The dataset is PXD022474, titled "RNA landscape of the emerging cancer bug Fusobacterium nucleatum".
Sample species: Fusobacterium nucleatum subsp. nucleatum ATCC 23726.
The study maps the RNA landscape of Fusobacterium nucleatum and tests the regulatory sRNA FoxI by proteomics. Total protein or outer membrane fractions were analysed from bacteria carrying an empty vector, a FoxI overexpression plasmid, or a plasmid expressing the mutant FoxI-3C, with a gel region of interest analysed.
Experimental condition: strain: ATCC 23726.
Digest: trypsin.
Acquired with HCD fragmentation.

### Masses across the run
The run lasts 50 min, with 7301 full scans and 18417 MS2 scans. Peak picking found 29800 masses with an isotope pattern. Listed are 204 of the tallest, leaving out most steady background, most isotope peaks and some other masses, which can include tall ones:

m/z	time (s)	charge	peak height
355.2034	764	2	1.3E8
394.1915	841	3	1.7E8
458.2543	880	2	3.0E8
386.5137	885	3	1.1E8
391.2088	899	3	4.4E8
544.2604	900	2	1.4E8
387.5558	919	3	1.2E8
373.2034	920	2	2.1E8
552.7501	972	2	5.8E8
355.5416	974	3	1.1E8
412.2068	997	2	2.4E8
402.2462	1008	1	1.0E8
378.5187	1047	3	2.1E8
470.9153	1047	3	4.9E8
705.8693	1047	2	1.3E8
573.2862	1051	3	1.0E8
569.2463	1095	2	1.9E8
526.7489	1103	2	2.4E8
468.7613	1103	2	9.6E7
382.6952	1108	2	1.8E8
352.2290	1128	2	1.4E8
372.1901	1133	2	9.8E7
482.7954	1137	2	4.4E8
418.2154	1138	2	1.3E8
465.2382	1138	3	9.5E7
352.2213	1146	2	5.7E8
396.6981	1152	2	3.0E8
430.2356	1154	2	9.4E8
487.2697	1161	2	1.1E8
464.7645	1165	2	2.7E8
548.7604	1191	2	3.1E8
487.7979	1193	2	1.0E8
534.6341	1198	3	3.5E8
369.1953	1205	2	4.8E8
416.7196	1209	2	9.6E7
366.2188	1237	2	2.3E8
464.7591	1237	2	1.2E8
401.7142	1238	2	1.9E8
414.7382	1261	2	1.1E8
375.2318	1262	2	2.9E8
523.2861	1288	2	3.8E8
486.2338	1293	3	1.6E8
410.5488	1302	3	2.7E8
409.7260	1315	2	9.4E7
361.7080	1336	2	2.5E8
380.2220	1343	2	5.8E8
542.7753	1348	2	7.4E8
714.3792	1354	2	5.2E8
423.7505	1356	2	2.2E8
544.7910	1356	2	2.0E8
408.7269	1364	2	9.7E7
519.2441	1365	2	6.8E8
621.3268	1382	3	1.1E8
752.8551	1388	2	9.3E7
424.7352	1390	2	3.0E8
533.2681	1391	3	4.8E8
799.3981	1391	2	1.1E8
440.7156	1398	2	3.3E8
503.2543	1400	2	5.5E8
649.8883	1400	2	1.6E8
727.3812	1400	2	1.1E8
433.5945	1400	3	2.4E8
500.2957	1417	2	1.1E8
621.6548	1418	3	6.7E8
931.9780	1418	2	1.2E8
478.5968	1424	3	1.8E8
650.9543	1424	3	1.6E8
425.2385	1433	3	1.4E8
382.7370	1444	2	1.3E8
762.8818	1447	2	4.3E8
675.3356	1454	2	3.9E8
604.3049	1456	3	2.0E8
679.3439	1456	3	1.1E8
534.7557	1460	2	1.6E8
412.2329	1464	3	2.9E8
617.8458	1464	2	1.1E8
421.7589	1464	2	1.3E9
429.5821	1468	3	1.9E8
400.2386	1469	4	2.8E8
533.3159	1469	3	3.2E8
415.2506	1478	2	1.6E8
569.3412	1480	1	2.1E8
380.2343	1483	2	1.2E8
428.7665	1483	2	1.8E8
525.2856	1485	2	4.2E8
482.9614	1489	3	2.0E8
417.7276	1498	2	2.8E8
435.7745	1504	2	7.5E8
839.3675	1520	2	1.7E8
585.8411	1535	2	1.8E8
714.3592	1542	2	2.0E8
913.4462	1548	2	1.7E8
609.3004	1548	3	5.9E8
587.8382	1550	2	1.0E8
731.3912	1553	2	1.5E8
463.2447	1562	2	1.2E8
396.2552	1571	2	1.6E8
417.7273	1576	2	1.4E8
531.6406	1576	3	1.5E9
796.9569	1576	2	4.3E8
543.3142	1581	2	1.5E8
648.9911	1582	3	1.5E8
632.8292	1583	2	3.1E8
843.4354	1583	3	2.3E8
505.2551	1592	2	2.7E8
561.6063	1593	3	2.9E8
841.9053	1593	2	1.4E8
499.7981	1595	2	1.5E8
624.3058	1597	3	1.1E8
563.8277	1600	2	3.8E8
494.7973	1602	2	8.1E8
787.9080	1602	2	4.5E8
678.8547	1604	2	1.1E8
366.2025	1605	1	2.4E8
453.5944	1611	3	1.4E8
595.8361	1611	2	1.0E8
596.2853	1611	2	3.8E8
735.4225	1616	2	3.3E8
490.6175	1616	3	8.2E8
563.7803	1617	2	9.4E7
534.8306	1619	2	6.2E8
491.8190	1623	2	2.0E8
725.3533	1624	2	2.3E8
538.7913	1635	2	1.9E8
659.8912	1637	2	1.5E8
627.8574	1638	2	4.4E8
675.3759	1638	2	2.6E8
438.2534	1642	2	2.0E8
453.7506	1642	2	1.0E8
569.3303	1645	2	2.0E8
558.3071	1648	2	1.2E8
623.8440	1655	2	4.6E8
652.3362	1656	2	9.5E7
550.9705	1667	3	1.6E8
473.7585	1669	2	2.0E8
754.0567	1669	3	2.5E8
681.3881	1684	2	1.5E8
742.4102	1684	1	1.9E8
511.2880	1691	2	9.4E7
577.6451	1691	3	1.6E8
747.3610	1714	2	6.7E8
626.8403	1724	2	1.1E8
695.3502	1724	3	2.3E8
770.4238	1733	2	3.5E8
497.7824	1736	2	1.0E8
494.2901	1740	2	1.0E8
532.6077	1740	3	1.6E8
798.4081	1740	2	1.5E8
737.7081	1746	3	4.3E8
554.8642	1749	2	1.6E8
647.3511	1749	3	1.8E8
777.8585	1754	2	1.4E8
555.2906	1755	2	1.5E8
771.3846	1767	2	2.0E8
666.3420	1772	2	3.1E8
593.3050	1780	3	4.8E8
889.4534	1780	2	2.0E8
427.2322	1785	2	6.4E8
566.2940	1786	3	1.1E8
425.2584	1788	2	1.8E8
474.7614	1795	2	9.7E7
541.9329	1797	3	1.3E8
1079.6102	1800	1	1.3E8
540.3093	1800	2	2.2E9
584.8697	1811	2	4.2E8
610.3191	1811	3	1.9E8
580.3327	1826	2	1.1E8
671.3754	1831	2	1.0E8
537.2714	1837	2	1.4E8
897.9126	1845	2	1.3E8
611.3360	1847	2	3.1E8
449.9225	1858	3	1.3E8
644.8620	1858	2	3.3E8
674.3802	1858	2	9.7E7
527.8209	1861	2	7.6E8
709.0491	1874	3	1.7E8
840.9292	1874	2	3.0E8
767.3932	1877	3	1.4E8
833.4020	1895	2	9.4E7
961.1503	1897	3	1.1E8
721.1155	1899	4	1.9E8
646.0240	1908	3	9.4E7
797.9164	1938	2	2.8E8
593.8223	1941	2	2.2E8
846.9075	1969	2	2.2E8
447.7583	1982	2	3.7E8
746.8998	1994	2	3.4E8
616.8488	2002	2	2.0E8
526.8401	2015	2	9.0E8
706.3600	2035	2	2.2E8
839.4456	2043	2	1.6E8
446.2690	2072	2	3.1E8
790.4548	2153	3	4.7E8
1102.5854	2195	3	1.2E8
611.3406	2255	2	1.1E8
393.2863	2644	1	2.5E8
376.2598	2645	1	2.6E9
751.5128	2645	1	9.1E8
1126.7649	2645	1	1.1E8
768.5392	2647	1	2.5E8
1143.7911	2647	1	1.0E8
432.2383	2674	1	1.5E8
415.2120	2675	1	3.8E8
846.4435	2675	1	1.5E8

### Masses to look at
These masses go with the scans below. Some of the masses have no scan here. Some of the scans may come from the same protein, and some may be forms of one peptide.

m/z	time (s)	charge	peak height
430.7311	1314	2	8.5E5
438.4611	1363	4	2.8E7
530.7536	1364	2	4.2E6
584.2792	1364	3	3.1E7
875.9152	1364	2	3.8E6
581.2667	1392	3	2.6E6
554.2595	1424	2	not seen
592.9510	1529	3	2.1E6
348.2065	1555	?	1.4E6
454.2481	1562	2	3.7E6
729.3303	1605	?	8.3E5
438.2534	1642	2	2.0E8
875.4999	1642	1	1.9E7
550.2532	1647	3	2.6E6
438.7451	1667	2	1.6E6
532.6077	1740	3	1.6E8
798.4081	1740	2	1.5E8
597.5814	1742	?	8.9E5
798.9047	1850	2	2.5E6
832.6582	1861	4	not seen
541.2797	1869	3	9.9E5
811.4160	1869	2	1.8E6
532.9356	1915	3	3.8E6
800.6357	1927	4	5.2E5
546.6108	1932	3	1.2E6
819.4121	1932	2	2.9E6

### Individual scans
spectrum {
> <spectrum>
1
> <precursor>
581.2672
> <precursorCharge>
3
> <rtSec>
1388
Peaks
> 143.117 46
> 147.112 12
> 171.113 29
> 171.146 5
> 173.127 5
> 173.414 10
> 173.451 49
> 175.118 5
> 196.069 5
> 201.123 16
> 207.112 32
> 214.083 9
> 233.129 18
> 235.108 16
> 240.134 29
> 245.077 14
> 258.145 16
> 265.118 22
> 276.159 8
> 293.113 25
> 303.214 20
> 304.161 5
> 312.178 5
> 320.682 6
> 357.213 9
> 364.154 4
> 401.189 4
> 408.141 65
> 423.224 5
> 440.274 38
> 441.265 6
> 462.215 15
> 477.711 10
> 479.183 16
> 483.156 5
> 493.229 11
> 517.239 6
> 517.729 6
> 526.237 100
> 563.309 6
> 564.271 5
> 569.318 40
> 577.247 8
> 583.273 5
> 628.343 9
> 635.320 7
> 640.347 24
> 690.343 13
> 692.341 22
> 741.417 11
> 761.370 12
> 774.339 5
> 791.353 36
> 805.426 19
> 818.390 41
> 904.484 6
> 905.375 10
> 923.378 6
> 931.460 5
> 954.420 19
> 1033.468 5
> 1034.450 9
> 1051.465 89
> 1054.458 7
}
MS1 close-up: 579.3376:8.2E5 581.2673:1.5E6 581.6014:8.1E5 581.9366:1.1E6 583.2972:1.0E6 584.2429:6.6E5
Peak identities: 147.112 (y1 +K), 303.214 (y2 +R), 440.274 (y3 +H), 569.318 (y4 +E), 640.347 (y5 +A), 320.682 (y5^2), 791.353 (y6 +C[Trioxidation]), 954.420 (y7 +Y), 477.711 (y7^2), 1051.465 (y8 +P), 526.237 (y8^2), 171.113 (b2 +VA), 276.159 (y4-18^2), 1033.468 (y8-18), 1034.450 (y8-17), 517.239 (y8-18^2), 517.729 (y8-17^2), 143.117 (a2), 207.112 (int AY-28), 235.108 (int AY), 245.077 (int ED), 265.118 (int YE-28), 293.113 (int YE), 364.154 (int AYE), 408.141 (int YED), 483.156 (int PYC[Trioxidation]A)
Best candidate: VAYEDIPYC[Trioxidation]AEHRK
Estimated confidence: 90%

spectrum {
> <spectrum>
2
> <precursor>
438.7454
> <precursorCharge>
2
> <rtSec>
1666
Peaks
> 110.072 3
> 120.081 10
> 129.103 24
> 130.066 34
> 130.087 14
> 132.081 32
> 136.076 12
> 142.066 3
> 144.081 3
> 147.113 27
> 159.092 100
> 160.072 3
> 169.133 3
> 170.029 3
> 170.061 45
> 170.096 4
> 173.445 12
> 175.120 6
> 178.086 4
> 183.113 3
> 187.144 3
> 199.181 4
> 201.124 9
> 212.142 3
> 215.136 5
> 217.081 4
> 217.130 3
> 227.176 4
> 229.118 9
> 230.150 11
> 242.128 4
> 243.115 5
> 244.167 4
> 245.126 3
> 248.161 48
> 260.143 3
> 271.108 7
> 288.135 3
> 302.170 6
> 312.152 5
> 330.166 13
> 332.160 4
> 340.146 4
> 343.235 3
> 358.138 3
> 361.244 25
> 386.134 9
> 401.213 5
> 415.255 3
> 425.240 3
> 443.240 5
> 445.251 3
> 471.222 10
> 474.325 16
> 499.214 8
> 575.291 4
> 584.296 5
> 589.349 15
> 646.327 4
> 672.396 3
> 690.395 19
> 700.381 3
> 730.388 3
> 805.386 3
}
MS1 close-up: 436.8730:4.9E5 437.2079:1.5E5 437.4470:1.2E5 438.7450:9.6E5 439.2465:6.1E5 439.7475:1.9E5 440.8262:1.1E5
Peak identities: 147.113 (y1 +K), 248.161 (y2 +T), 361.244 (y3 +L), 474.325 (y4 +I), 589.349 (y5 +N[Deamidated]), 690.395 (y6 +T), 288.135 (b2 +WT), 730.388 (b6), 129.103 (y1-18), 130.087 (y1-17), 230.150 (y2-18), 343.235 (y3-18), 672.396 (y6-18), 386.134 (b3-17), 499.214 (b4-17), 260.143 (a2), 199.181 (int IL-28), 201.124 (int N[Deamidated]I-28), 217.081 (int TN[Deamidated]), 227.176 (int IL), 229.118 (int N[Deamidated]I), 330.166 (int TN[Deamidated]I), 159.092 (Imm-W)
Best candidate: WTN[Deamidated]ILTK
Estimated confidence: 99%

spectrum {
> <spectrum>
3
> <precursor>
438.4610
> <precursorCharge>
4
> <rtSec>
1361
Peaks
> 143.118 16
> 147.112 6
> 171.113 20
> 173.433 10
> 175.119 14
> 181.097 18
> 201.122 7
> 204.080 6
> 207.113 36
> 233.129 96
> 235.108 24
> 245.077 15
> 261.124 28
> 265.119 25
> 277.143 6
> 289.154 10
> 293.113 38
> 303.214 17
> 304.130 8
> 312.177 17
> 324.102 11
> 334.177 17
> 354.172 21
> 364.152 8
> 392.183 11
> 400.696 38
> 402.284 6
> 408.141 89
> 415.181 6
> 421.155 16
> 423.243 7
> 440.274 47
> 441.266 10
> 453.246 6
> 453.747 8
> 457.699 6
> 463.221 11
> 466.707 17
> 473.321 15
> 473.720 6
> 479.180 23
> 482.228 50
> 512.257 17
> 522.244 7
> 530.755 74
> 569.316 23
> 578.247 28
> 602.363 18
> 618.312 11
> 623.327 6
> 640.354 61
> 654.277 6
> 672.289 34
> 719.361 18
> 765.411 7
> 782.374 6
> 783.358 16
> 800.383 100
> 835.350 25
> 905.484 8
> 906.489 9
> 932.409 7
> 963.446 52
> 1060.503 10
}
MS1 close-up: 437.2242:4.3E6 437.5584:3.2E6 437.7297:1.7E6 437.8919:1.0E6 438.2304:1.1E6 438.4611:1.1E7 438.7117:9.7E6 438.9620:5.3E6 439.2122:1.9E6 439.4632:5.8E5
Against scan 1, this peptide measures about 9.04 Da heavier. Recurring here: that scan's b2, y1, y2, y3, y4 and y5. Moved by the same mass, divided by the ion's charge: that scan's y6 to 800.383, y7 to 963.446, y7^2 to 482.228, y8 to 1060.503, y8^2 to 530.755.
Peak identities: 147.112 (y1 +K), 303.214 (y2 +R), 440.274 (y3 +H), 569.316 (y4 +E), 640.354 (y5 +A), 800.383 (y6 +C[Carbamidomethyl]), 400.696 (y6^2), 963.446 (y7 +Y), 482.228 (y7^2), 1060.503 (y8 +P), 530.755 (y8^2), 354.172 (y8^3), 171.113 (b2 +VA), 334.177 (b3 +Y), 463.221 (b4 +E), 578.247 (b5 +D), 423.243 (y3-17), 623.327 (y5-17), 782.374 (y6-18), 783.358 (y6-17), 392.183 (y6-17^2), 522.244 (y8-17^2), 143.118 (a2), 207.113 (int AY-28), 233.129 (int PY-28), 235.108 (int AY), 245.077 (int ED), 261.124 (int PY), 265.119 (int YE-28), 293.113 (int YE), 324.102 (int YC[Carbamidomethyl]), 364.152 (int AYE), 408.141 (int YED), 421.155 (int PYC[Carbamidomethyl]), 479.180 (int AYED)
Best candidate: VAYEDIPYC[Carbamidomethyl]AEHRK
Estimated confidence: 99%

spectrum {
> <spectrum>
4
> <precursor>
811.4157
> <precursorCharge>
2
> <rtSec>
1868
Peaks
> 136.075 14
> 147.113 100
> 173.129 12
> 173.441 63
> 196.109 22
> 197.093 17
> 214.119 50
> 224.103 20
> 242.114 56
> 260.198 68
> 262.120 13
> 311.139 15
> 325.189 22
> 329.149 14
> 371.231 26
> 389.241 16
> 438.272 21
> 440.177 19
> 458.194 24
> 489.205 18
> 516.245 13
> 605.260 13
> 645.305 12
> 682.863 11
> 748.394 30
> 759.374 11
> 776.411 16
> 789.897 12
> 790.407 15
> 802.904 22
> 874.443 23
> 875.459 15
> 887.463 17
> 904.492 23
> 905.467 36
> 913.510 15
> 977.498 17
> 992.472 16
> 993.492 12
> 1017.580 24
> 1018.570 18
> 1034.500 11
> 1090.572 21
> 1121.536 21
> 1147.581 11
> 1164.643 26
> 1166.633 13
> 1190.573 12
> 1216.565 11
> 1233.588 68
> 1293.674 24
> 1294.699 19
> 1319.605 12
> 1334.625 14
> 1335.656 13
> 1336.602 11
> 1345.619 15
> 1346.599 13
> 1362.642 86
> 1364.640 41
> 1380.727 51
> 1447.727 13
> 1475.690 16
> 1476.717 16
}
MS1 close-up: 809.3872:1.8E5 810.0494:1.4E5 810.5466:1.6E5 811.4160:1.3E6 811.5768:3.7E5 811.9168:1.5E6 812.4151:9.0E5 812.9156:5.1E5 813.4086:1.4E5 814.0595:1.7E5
Peak identities: 147.113 (y1 +K), 260.198 (y2 +I), 389.241 (y3 +E), 748.394 (y6 +PFD), 904.492 (y7 +R), 1017.580 (y8 +I), 1164.643 (y9 +F), 1293.674 (y10 +E), 1380.727 (y11 +S), 242.114 (b2 +[Delta:H(2)C(2)]-NT), 329.149 (b3 +S), 458.194 (b4 +E), 605.260 (b5 +F), 874.443 (b7 +IR), 1233.588 (b10 +PFD), 1362.642 (b11 +E), 1475.690 (b12 +I), 371.231 (y3-18), 887.463 (y7-17), 224.103 (b2-18), 311.139 (b3-18), 440.177 (b4-18), 1216.565 (b10-17), 1345.619 (b11-17), 214.119 (a2), 1447.727 (a12), 802.904 (precursor-17^2)
Best candidate: [Delta:H(2)C(2)]-NTSEFIRPFDEIK
Estimated confidence: 90%

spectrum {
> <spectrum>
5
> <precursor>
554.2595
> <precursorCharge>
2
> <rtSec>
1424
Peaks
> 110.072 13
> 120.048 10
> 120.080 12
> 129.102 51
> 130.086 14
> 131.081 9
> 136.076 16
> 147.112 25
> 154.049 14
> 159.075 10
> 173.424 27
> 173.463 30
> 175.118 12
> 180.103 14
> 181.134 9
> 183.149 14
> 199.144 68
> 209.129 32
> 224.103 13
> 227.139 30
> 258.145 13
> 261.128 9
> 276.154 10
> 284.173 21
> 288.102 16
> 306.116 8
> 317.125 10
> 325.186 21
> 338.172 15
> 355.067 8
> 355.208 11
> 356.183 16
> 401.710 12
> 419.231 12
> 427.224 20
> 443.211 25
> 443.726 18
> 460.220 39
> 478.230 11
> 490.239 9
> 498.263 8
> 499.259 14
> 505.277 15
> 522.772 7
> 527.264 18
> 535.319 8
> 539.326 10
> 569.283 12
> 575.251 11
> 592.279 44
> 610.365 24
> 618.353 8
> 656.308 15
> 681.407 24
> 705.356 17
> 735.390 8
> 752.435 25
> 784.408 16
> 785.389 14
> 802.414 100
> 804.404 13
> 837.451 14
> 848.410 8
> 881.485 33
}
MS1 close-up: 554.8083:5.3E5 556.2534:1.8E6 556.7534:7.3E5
Peak identities: nothing assigned
Best candidate: unidentified

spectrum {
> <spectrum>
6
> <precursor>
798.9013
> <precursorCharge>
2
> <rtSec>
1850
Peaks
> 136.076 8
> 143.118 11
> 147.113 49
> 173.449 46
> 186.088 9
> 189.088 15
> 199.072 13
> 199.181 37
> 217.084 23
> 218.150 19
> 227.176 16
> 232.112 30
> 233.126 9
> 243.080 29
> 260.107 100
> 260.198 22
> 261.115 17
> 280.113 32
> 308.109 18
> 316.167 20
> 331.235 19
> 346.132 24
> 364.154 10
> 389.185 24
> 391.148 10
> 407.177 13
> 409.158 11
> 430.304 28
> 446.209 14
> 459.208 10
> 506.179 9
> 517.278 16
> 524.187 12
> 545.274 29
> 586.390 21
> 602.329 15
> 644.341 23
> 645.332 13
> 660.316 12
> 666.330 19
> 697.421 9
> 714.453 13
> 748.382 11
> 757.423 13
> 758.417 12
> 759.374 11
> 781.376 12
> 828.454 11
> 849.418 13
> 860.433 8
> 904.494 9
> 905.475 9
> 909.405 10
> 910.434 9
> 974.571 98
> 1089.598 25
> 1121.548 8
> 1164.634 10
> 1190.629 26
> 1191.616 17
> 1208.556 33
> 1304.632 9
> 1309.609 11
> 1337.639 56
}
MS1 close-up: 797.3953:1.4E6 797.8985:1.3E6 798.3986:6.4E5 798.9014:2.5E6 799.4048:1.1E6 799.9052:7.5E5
Peak identities: 147.113 (y1 +K), 218.150 (y2 +A), 331.235 (y3 +L), 430.304 (y4 +V), 586.390 (y6 +GV), 714.453 (y7 +Q), 974.571 (y9 +PY), 1089.598 (y10 +D), 260.107 (b2 +VC[Carbamidomethyl]), 407.177 (b3 +F), 697.421 (y7-17), 232.112 (a2), 364.154 (int FTD), 389.185 (int PYQ), 409.158 (int C[Carbamidomethyl]FT), 545.274 (int PYQGV), 644.341 (int PYQGVV), 136.076 (Imm-Y)
Best candidate: VC[Carbamidomethyl]FTDPYQGVVLAK
Estimated confidence: 90%

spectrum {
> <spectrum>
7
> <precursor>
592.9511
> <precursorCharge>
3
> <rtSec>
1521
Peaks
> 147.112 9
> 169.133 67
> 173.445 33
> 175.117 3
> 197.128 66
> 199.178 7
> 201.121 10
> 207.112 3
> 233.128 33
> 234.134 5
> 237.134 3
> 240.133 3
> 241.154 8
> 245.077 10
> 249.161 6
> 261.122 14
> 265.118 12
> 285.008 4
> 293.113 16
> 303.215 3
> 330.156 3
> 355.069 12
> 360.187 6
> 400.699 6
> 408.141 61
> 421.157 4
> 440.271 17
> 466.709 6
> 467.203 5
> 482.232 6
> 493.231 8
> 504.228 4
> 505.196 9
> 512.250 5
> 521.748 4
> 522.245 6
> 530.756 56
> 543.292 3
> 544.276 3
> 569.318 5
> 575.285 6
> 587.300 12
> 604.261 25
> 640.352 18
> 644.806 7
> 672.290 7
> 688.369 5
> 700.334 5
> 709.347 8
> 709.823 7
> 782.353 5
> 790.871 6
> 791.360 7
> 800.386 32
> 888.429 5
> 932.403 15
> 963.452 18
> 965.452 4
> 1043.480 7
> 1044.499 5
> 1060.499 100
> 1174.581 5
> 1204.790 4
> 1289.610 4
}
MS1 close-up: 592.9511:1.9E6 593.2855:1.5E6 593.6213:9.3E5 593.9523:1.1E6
Compared with scan 3, this peptide measures about 26.02 Da heavier. The peaks in common include that scan's y4, y5, y6, y6^2, y7, y7^2, y8 and y8^2. Shifted by that mass: that scan's b2 to 197.128, b3 to 360.187, b5 to 604.261.
Peak identities: 147.112 (y1 +K), 303.215 (y2 +R), 440.271 (y3 +H), 569.318 (y4 +E), 640.352 (y5 +A), 800.386 (y6 +C[Carbamidomethyl]), 400.699 (y6^2), 963.452 (y7 +Y), 482.232 (y7^2), 1060.499 (y8 +P), 530.756 (y8^2), 587.300 (y9^2 +I), 644.806 (y10^2 +D), 790.871 (y12^2 +YE), 197.128 (b2 +[Delta:H(2)C(2)]-VA), 360.187 (b3 +Y), 604.261 (b5 +ED), 1043.480 (y8-17), 521.748 (y8-18^2), 522.245 (y8-17^2), 700.334 (y11-18^2), 782.353 (y12-17^2), 169.133 (a2), 233.128 (int PY-28), 245.077 (int ED), 261.122 (int PY), 265.118 (int YE-28), 293.113 (int YE), 408.141 (int YED), 421.157 (int PYC[Carbamidomethyl])
Best candidate: [Delta:H(2)C(2)]-VAYEDIPYC[Carbamidomethyl]AEHRK
Estimated confidence: 90%

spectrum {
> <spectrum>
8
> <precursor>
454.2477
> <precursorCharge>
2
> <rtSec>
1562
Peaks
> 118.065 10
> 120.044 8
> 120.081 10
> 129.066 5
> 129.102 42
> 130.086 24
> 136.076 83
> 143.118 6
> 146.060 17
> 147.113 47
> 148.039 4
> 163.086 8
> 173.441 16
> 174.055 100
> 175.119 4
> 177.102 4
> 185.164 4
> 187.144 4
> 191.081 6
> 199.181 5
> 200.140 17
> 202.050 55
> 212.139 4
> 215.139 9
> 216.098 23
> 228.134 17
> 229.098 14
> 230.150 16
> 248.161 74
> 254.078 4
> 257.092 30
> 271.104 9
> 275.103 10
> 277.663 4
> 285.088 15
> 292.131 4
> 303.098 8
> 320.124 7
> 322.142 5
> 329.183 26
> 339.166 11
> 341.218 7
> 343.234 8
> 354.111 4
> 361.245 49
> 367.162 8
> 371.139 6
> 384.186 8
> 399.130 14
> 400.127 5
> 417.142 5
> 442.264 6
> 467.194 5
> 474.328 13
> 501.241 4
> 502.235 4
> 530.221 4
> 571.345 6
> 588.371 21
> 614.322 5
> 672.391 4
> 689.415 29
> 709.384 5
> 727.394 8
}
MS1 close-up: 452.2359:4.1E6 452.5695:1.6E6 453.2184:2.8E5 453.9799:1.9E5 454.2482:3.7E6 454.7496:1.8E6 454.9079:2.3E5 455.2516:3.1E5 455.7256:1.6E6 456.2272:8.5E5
Compared with scan 2, this peptide measures about 31.00 Da heavier. Shared peaks include scan 2's y1, y2, y3 and y4.
Peak identities: 147.113 (y1 +K), 248.161 (y2 +T), 361.245 (y3 +L), 474.328 (y4 +I), 588.371 (y5 +N), 689.415 (y6 +T), 320.124 (b2 +W[Dioxidation]T), 129.102 (y1-18), 130.086 (y1-17), 230.150 (y2-18), 343.234 (y3-18), 571.345 (y5-17), 672.391 (y6-17), 417.142 (b3-17), 530.221 (b4-17), 191.081 (a1), 292.131 (a2), 329.183 (int TNI), 341.218 (int NIL), 442.264 (int TNIL)
Best candidate: W[Dioxidation]TNILTK
Estimated confidence: 90%

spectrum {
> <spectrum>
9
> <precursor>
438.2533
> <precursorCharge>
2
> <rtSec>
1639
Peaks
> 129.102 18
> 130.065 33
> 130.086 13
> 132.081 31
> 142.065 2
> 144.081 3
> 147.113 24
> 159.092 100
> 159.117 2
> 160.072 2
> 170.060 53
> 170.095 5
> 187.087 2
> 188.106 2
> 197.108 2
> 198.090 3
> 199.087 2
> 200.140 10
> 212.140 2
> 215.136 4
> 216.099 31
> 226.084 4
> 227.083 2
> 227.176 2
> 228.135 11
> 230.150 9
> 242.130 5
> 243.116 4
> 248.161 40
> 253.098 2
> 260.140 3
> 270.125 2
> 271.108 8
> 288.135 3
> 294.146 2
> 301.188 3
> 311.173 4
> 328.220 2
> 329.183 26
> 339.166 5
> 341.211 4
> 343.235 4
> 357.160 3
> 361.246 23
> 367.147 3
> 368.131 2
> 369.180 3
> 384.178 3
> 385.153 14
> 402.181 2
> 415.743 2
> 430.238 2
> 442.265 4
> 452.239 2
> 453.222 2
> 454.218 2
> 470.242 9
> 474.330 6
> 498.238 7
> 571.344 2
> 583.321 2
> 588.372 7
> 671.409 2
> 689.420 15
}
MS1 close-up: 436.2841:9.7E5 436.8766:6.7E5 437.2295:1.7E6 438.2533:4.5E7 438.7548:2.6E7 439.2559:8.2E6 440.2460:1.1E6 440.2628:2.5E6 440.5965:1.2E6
Compared with scan 2, this peptide measures about 0.98 Da lighter. Recurring here: that scan's b2, y1, y2, y3 and y4. Shifted by that mass: that scan's y5 to 588.372, y6 to 689.420.
Peak identities: 147.113 (y1 +K), 248.161 (y2 +T), 361.246 (y3 +L), 474.330 (y4 +I), 588.372 (y5 +N), 689.420 (y6 +T), 288.135 (b2 +WT), 402.181 (b3 +N), 129.102 (y1-18), 130.086 (y1-17), 230.150 (y2-18), 343.235 (y3-18), 571.344 (y5-17), 671.409 (y6-18), 270.125 (b2-18), 385.153 (b3-17), 498.238 (b4-17), 260.140 (a2), 198.090 (int TN-18), 200.140 (int NI-28), 216.099 (int TN), 227.176 (int IL), 228.135 (int NI), 311.173 (int TNI-18), 329.183 (int TNI), 442.265 (int TNIL), 159.092 (Imm-W)
Best candidate: WTNILTK
Estimated confidence: 99%

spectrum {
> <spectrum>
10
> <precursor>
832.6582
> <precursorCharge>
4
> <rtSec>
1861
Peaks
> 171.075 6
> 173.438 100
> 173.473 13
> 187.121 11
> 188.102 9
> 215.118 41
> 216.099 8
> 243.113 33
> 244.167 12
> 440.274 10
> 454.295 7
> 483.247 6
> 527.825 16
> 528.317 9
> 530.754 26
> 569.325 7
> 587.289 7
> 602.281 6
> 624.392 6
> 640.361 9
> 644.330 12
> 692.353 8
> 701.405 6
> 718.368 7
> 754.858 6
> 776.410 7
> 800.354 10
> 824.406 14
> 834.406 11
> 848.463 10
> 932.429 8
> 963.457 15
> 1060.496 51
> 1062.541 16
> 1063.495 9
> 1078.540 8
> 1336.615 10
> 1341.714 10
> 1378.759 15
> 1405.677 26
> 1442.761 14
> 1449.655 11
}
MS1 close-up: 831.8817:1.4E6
Against scan 3, this peptide measures about 1576.79 Da heavier. Recurring here: that scan's y3, y4, y5, y7, y8 and y8^2.
Peak identities: 440.274 (y3 +HRK), 569.325 (y4 +E), 640.361 (y5 +A), 963.457 (y7 +YC[Carbamidomethyl]), 1060.496 (y8 +P), 530.754 (y8^2), 587.289 (y9^2 +I), 216.099 (b2 +NT), 1336.615 (b11), 188.102 (a2), 602.281 (int PFDEI)
Best candidate: NTSEFIRPFDEIKVAYEDIPYC[Carbamidomethyl]AEHRK
Estimated confidence: 90%

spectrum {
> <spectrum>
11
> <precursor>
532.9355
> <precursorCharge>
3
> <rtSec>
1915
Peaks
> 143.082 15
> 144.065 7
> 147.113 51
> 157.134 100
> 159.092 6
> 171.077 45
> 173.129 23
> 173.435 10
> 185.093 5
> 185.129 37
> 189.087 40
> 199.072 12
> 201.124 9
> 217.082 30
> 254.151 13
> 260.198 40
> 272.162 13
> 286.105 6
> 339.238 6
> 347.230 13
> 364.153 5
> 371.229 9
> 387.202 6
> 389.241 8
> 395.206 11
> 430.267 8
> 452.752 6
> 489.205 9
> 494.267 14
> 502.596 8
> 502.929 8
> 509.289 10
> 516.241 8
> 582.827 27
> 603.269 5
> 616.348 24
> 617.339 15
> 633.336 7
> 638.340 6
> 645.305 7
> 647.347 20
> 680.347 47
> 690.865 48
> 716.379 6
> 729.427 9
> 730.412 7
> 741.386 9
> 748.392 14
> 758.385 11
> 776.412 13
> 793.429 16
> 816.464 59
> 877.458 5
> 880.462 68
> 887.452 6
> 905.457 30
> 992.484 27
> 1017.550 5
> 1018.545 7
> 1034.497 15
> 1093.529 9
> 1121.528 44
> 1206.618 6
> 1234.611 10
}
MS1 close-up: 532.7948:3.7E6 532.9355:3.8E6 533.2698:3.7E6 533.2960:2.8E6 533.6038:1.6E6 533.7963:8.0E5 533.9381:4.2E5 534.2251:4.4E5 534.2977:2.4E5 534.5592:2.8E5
Compared with scan 4, this peptide measures about 25.03 Da lighter. The peaks in common include scan 4's y1, y2, y3 and y6. Moved by the same mass: scan 4's b2 to 217.082.
Peak identities: 147.113 (y1 +K), 260.198 (y2 +I), 389.241 (y3 +E), 748.392 (y6 +PFD), 452.752 (y7^2 +R), 509.289 (y8^2 +I), 582.827 (y9^2 +F), 647.347 (y10^2 +E), 690.865 (y11^2 +S), 741.386 (y12^2 +T), 217.082 (b2 +N[Deamidated]T), 1093.529 (b9), 371.229 (y3-18), 638.340 (y10-18^2), 199.072 (b2-18), 286.105 (b3-18), 189.087 (a2), 364.153 (int SEF)
Best candidate: N[Deamidated]TSEFIRPFDEIK
Estimated confidence: 99%

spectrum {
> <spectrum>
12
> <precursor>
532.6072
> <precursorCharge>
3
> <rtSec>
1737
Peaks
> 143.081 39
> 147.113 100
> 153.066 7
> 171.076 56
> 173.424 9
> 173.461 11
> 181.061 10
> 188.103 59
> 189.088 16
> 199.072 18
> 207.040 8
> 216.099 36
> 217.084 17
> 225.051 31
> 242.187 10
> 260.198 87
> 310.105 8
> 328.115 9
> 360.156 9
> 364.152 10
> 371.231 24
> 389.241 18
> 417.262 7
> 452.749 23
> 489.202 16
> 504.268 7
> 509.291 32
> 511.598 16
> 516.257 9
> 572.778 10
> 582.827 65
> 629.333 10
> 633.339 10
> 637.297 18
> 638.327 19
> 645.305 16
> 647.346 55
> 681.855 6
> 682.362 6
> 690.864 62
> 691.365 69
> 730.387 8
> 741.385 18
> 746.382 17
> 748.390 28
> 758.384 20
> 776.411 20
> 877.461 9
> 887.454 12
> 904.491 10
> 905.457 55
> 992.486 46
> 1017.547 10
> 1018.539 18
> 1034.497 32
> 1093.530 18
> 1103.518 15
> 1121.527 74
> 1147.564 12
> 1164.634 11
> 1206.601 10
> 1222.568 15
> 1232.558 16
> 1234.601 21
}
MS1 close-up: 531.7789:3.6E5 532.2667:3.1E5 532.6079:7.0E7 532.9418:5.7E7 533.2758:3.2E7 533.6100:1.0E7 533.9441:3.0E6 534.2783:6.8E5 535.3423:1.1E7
Compared with scan 11, this peptide measures about 0.98 Da lighter. The peaks in common include that scan's y3, y6, y7^2, y8^2, y9^2, y10^2, y11^2 and y12^2. Shifted by that mass: that scan's b2 to 216.099.
Peak identities: 147.113 (y1 +K), 260.198 (y2 +I), 389.241 (y3 +E), 504.268 (y4 +D), 748.390 (y6 +PF), 904.491 (y7 +R), 452.749 (y7^2), 509.291 (y8^2 +I), 1164.634 (y9 +F), 582.827 (y9^2), 647.346 (y10^2 +E), 690.864 (y11^2 +S), 741.385 (y12^2 +T), 216.099 (b2 +NT), 242.187 (y2-18), 371.231 (y3-18), 681.855 (y11-18^2), 199.072 (b2-17), 188.103 (a2), 171.076 (int TS-18), 189.088 (int TS), 217.084 (int SE), 360.156 (int PFD), 364.152 (int SEF), 417.262 (int FIR), 489.202 (int PFDE), 516.257 (int RPFD), 682.362 (y11-18^2 isotope), 691.365 (y11^2 isotope)
Best candidate: NTSEFIRPFDEIK
Estimated confidence: 99%

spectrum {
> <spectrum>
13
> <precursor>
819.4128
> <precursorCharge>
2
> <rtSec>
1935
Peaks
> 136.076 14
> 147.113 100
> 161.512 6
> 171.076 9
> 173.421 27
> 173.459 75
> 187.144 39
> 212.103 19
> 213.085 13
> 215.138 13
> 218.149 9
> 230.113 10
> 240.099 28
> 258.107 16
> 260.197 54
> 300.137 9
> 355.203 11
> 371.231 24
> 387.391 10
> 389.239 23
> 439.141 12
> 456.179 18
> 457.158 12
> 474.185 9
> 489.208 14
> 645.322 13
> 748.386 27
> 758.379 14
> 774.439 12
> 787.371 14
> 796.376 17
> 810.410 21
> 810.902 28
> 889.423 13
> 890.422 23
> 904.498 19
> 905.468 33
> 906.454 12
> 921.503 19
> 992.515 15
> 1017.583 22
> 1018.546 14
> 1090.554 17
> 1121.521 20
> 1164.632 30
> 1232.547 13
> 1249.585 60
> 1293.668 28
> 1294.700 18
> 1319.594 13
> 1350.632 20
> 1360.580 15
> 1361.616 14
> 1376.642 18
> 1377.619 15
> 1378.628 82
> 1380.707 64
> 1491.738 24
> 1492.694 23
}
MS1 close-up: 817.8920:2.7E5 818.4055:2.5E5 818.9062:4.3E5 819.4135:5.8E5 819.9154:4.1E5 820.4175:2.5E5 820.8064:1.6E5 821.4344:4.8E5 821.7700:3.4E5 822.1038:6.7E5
Compared with scan 12, this peptide measures about 42.01 Da heavier. Recurring here: that scan's y1, y2, y3, y6, y7 and y9. Shifted by that mass: scan 12's b2 to 258.107.
Peak identities: 147.113 (y1 +K), 260.197 (y2 +I), 389.239 (y3 +E), 748.386 (y6 +PFD), 904.498 (y7 +R), 1017.583 (y8 +I), 1164.632 (y9 +F), 1293.668 (y10 +E), 1380.707 (y11 +S), 258.107 (b2 +[Acetyl]-NT), 474.185 (b4 +SE), 890.422 (b7 +FIR), 1249.585 (b10 +PFD), 1378.628 (b11 +E), 1491.738 (b12 +I), 371.231 (y3-18), 240.099 (b2-18), 456.179 (b4-18), 457.158 (b4-17), 1232.547 (b10-17), 1361.616 (b11-17), 230.113 (a2), 1350.632 (a11), 810.410 (precursor-18^2), 810.902 (precursor-17^2)
Best candidate: [Acetyl]-NTSEFIRPFDEIK
Estimated confidence: 85%

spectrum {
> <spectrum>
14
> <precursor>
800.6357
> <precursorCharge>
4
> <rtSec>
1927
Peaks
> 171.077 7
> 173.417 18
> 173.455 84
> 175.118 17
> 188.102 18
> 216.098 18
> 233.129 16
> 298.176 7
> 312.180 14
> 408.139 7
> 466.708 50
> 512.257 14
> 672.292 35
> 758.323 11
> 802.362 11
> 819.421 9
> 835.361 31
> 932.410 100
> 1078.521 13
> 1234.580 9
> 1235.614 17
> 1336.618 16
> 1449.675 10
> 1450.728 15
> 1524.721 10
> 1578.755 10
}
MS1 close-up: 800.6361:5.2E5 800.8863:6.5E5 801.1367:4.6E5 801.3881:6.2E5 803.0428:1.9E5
Against scan 10, the neutral mass is about 128.09 Da lighter. Recurring here: that scan's b2 and b11. Moved by the same mass, divided by the ion's charge: scan 10's y3 to 312.180 (y2 here), y7 to 835.361 (y6 here), y8 to 932.410 (y7 here), y8^2 to 466.708 (y7^2 here).
Peak identities: 175.118 (y1 +R), 312.180 (y2 +H), 512.257 (y4 +AE), 672.292 (y5 +C[Carbamidomethyl]), 835.361 (y6 +Y), 932.410 (y7 +P), 466.708 (y7^2), 216.098 (b2 +NT), 1336.618 (b11), 188.102 (a2), 408.139 (int YED)
Best candidate: NTSEFIRPFDEIKVAYEDIPYC[Carbamidomethyl]AEHR
Estimated confidence: 90%

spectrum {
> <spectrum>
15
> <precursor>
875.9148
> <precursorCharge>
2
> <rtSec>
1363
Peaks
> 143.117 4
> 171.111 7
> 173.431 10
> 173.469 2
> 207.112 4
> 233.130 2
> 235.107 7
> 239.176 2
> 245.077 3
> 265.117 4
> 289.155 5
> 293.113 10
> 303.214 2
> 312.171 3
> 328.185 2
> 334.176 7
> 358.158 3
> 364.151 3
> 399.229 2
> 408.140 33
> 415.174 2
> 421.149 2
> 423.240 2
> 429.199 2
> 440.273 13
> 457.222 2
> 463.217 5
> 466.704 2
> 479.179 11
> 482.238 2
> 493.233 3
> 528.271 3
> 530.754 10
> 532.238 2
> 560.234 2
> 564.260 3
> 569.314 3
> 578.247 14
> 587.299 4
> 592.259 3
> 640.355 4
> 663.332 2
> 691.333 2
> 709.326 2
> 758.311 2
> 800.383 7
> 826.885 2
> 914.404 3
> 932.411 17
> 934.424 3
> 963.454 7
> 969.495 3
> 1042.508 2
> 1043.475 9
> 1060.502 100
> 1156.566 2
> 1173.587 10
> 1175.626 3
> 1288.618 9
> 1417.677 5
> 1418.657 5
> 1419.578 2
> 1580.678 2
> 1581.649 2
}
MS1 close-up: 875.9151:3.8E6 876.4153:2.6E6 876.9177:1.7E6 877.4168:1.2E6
Same neutral mass as scan 3, in a different charge state and at about the same time. The peaks in common include that scan's y2, y3, y4, y5, y6, y7, y8 and y8^2.
Peak identities: 303.214 (y2 +RK), 440.273 (y3 +H), 569.314 (y4 +E), 640.355 (y5 +A), 800.383 (y6 +C[Carbamidomethyl]), 963.454 (y7 +Y), 1060.502 (y8 +P), 530.754 (y8^2), 1173.587 (y9 +I), 587.299 (y9^2), 1288.618 (y10 +D), 1417.677 (y11 +E), 709.326 (y11^2), 171.111 (b2 +VA), 334.176 (b3 +Y), 463.217 (b4 +E), 578.247 (b5 +D), 691.333 (b6 +I), 423.240 (y3-17), 1042.508 (y8-18), 1043.475 (y8-17), 1156.566 (y9-17), 560.234 (b5-18), 143.117 (a2), 663.332 (a6), 207.112 (int AY-28), 235.107 (int AY), 245.077 (int ED), 265.117 (int YE-28), 293.113 (int YE), 364.151 (int AYE), 408.140 (int YED), 479.179 (int AYED)
Best candidate: VAYEDIPYC[Carbamidomethyl]AEHRK
Estimated confidence: 99%

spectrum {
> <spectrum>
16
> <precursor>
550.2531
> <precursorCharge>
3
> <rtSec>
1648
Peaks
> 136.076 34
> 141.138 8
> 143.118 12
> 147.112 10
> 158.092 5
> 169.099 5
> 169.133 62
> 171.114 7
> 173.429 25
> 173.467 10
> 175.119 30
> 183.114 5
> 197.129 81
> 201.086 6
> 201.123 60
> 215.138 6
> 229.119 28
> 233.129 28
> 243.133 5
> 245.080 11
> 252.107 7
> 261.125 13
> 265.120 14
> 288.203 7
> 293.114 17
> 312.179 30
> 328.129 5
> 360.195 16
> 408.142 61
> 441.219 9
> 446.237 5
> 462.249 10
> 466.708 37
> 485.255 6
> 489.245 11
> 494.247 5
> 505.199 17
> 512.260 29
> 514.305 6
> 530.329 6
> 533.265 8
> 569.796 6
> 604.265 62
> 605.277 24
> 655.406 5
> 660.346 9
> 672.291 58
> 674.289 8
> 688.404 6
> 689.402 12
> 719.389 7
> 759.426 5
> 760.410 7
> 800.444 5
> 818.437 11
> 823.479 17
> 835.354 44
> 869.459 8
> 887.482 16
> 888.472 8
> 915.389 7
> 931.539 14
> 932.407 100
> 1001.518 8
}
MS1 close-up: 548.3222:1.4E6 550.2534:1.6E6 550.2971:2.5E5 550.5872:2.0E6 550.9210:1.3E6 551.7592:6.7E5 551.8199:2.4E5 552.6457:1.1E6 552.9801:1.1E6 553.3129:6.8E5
Relative to scan 7, this peptide measures about 128.09 Da lighter. The peaks in common include that scan's b2, b3 and b5. Moved by the same mass: scan 7's y2 to 175.119 (y1 here), y3 to 312.179 (y2 here), y4 to 441.219 (y3 here), y5 to 512.260 (y4 here), y6 to 672.291 (y5 here).
Peak identities: 175.119 (y1 +R), 312.179 (y2 +H), 441.219 (y3 +E), 512.260 (y4 +A), 672.291 (y5 +C[Carbamidomethyl]), 835.354 (y6 +Y), 932.407 (y7 +P), 466.708 (y7^2), 197.129 (b2 +[Delta:H(2)C(2)]-VA), 360.195 (b3 +Y), 604.265 (b5 +ED), 158.092 (y1-17), 494.247 (y4-18), 915.389 (y7-17), 169.133 (a2), 201.086 (int AE), 201.123 (int DI-28), 229.119 (int DI), 233.129 (int PY-28), 245.080 (int ED), 261.125 (int PY), 265.120 (int YE-28), 293.114 (int YE), 408.142 (int YED), 136.076 (Imm-Y)
Best candidate: [Delta:H(2)C(2)]-VAYEDIPYC[Carbamidomethyl]AEHR
Estimated confidence: 90%

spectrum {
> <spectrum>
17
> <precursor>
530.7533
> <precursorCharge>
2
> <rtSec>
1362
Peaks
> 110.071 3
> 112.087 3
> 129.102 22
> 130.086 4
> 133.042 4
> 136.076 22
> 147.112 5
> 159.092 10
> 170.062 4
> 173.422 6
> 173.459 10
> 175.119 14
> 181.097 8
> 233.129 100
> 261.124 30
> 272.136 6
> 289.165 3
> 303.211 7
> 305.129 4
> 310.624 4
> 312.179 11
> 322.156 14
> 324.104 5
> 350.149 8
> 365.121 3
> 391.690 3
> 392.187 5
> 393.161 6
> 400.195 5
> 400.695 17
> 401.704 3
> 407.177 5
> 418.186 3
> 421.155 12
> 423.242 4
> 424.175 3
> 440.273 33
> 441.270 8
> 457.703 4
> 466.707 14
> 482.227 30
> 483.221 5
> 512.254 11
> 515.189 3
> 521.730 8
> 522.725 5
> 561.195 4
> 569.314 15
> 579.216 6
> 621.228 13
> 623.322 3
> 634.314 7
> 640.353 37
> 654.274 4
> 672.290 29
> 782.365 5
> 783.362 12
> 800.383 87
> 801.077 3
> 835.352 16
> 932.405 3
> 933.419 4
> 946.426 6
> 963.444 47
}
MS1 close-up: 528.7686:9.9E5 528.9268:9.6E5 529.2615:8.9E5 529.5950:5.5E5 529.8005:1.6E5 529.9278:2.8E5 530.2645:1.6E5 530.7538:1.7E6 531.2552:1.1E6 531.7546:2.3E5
Compared with scan 3, the neutral mass is about 690.32 Da lighter. The two peak together, so the shorter may have broken off the longer in the ion source. Recurring here: that scan's y2, y3, y4, y5, y6, y6^2, y7 and y7^2.
Peak identities: 147.112 (y1 +K), 303.211 (y2 +R), 440.273 (y3 +H), 569.314 (y4 +E), 640.353 (y5 +A), 800.383 (y6 +C[Carbamidomethyl]), 400.695 (y6^2), 963.444 (y7 +Y), 482.227 (y7^2), 261.124 (b2 +PY), 421.155 (b3 +C[Carbamidomethyl]), 621.228 (b5 +AE), 457.703 (b7^2 +HR), 129.102 (y1-18), 130.086 (y1-17), 423.242 (y3-17), 623.322 (y5-17), 782.365 (y6-18), 783.362 (y6-17), 391.690 (y6-18^2), 946.426 (y7-17), 233.129 (a2), 393.161 (a3), 324.104 (int YC[Carbamidomethyl]), 110.071 (Imm-H), 112.087 (Imm-R-17), 133.042 (Imm-C(cam)), 136.076 (Imm-Y)
Best candidate: PYC[Carbamidomethyl]AEHRK
Estimated confidence: 99%

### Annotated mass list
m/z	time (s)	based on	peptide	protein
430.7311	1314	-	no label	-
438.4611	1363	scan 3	VAYEDIPYC[Carbamidomethyl]AEHRK	ABC transporter, solute-binding protein (D5RBX4)
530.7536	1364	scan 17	PYC[Carbamidomethyl]AEHRK	ABC transporter, solute-binding protein (D5RBX4)
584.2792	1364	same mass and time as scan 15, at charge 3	VAYEDIPYC[Carbamidomethyl]AEHRK	ABC transporter, solute-binding protein (D5RBX4)
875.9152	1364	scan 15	VAYEDIPYC[Carbamidomethyl]AEHRK	ABC transporter, solute-binding protein (D5RBX4)
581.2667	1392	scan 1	VAYEDIPYC[Trioxidation]AEHRK	ABC transporter, solute-binding protein (D5RBX4)
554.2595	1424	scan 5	no label	-
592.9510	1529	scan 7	[Delta:H(2)C(2)]-VAYEDIPYC[Carbamidomethyl]AEHRK	ABC transporter, solute-binding protein (D5RBX4)
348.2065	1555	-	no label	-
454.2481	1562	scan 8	W[Dioxidation]TNILTK	ABC transporter, solute-binding protein (D5RBX4)
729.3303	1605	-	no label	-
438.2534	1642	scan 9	WTNILTK	ABC transporter, solute-binding protein (D5RBX4)
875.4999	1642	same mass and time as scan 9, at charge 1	WTNILTK	ABC transporter, solute-binding protein (D5RBX4)
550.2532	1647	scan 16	[Delta:H(2)C(2)]-VAYEDIPYC[Carbamidomethyl]AEHR	ABC transporter, solute-binding protein (D5RBX4)
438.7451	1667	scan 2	WTN[Deamidated]ILTK	ABC transporter, solute-binding protein (D5RBX4)
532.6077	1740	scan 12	NTSEFIRPFDEIK	ABC transporter, solute-binding protein (D5RBX4)
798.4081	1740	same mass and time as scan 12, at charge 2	NTSEFIRPFDEIK	ABC transporter, solute-binding protein (D5RBX4)
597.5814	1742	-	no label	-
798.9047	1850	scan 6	VC[Carbamidomethyl]FTDPYQGVVLAK	Receptor family ligand-binding protein (D5RB90)
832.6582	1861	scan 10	NTSEFIRPFDEIKVAYEDIPYC[Carbamidomethyl]AEHRK	ABC transporter, solute-binding protein (D5RBX4)
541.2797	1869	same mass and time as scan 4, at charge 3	[Delta:H(2)C(2)]-NTSEFIRPFDEIK	ABC transporter, solute-binding protein (D5RBX4)
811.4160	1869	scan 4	[Delta:H(2)C(2)]-NTSEFIRPFDEIK	ABC transporter, solute-binding protein (D5RBX4)
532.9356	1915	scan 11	N[Deamidated]TSEFIRPFDEIK	ABC transporter, solute-binding protein (D5RBX4)
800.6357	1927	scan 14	NTSEFIRPFDEIKVAYEDIPYC[Carbamidomethyl]AEHR	ABC transporter, solute-binding protein (D5RBX4)
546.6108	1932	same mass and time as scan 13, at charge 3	[Acetyl]-NTSEFIRPFDEIK	ABC transporter, solute-binding protein (D5RBX4)
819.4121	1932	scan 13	[Acetyl]-NTSEFIRPFDEIK	ABC transporter, solute-binding protein (D5RBX4)

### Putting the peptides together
- Scans 1, 2, 3, 4, 7, 8, 9, 10, 11, 12, 13, 14, 15, 16 and 17: 7 peptides of ABC transporter, solute-binding protein (HMPREF0397_0709, D5RBX4). These scans cover residues 314-340 and 346-352 of its 352 residues.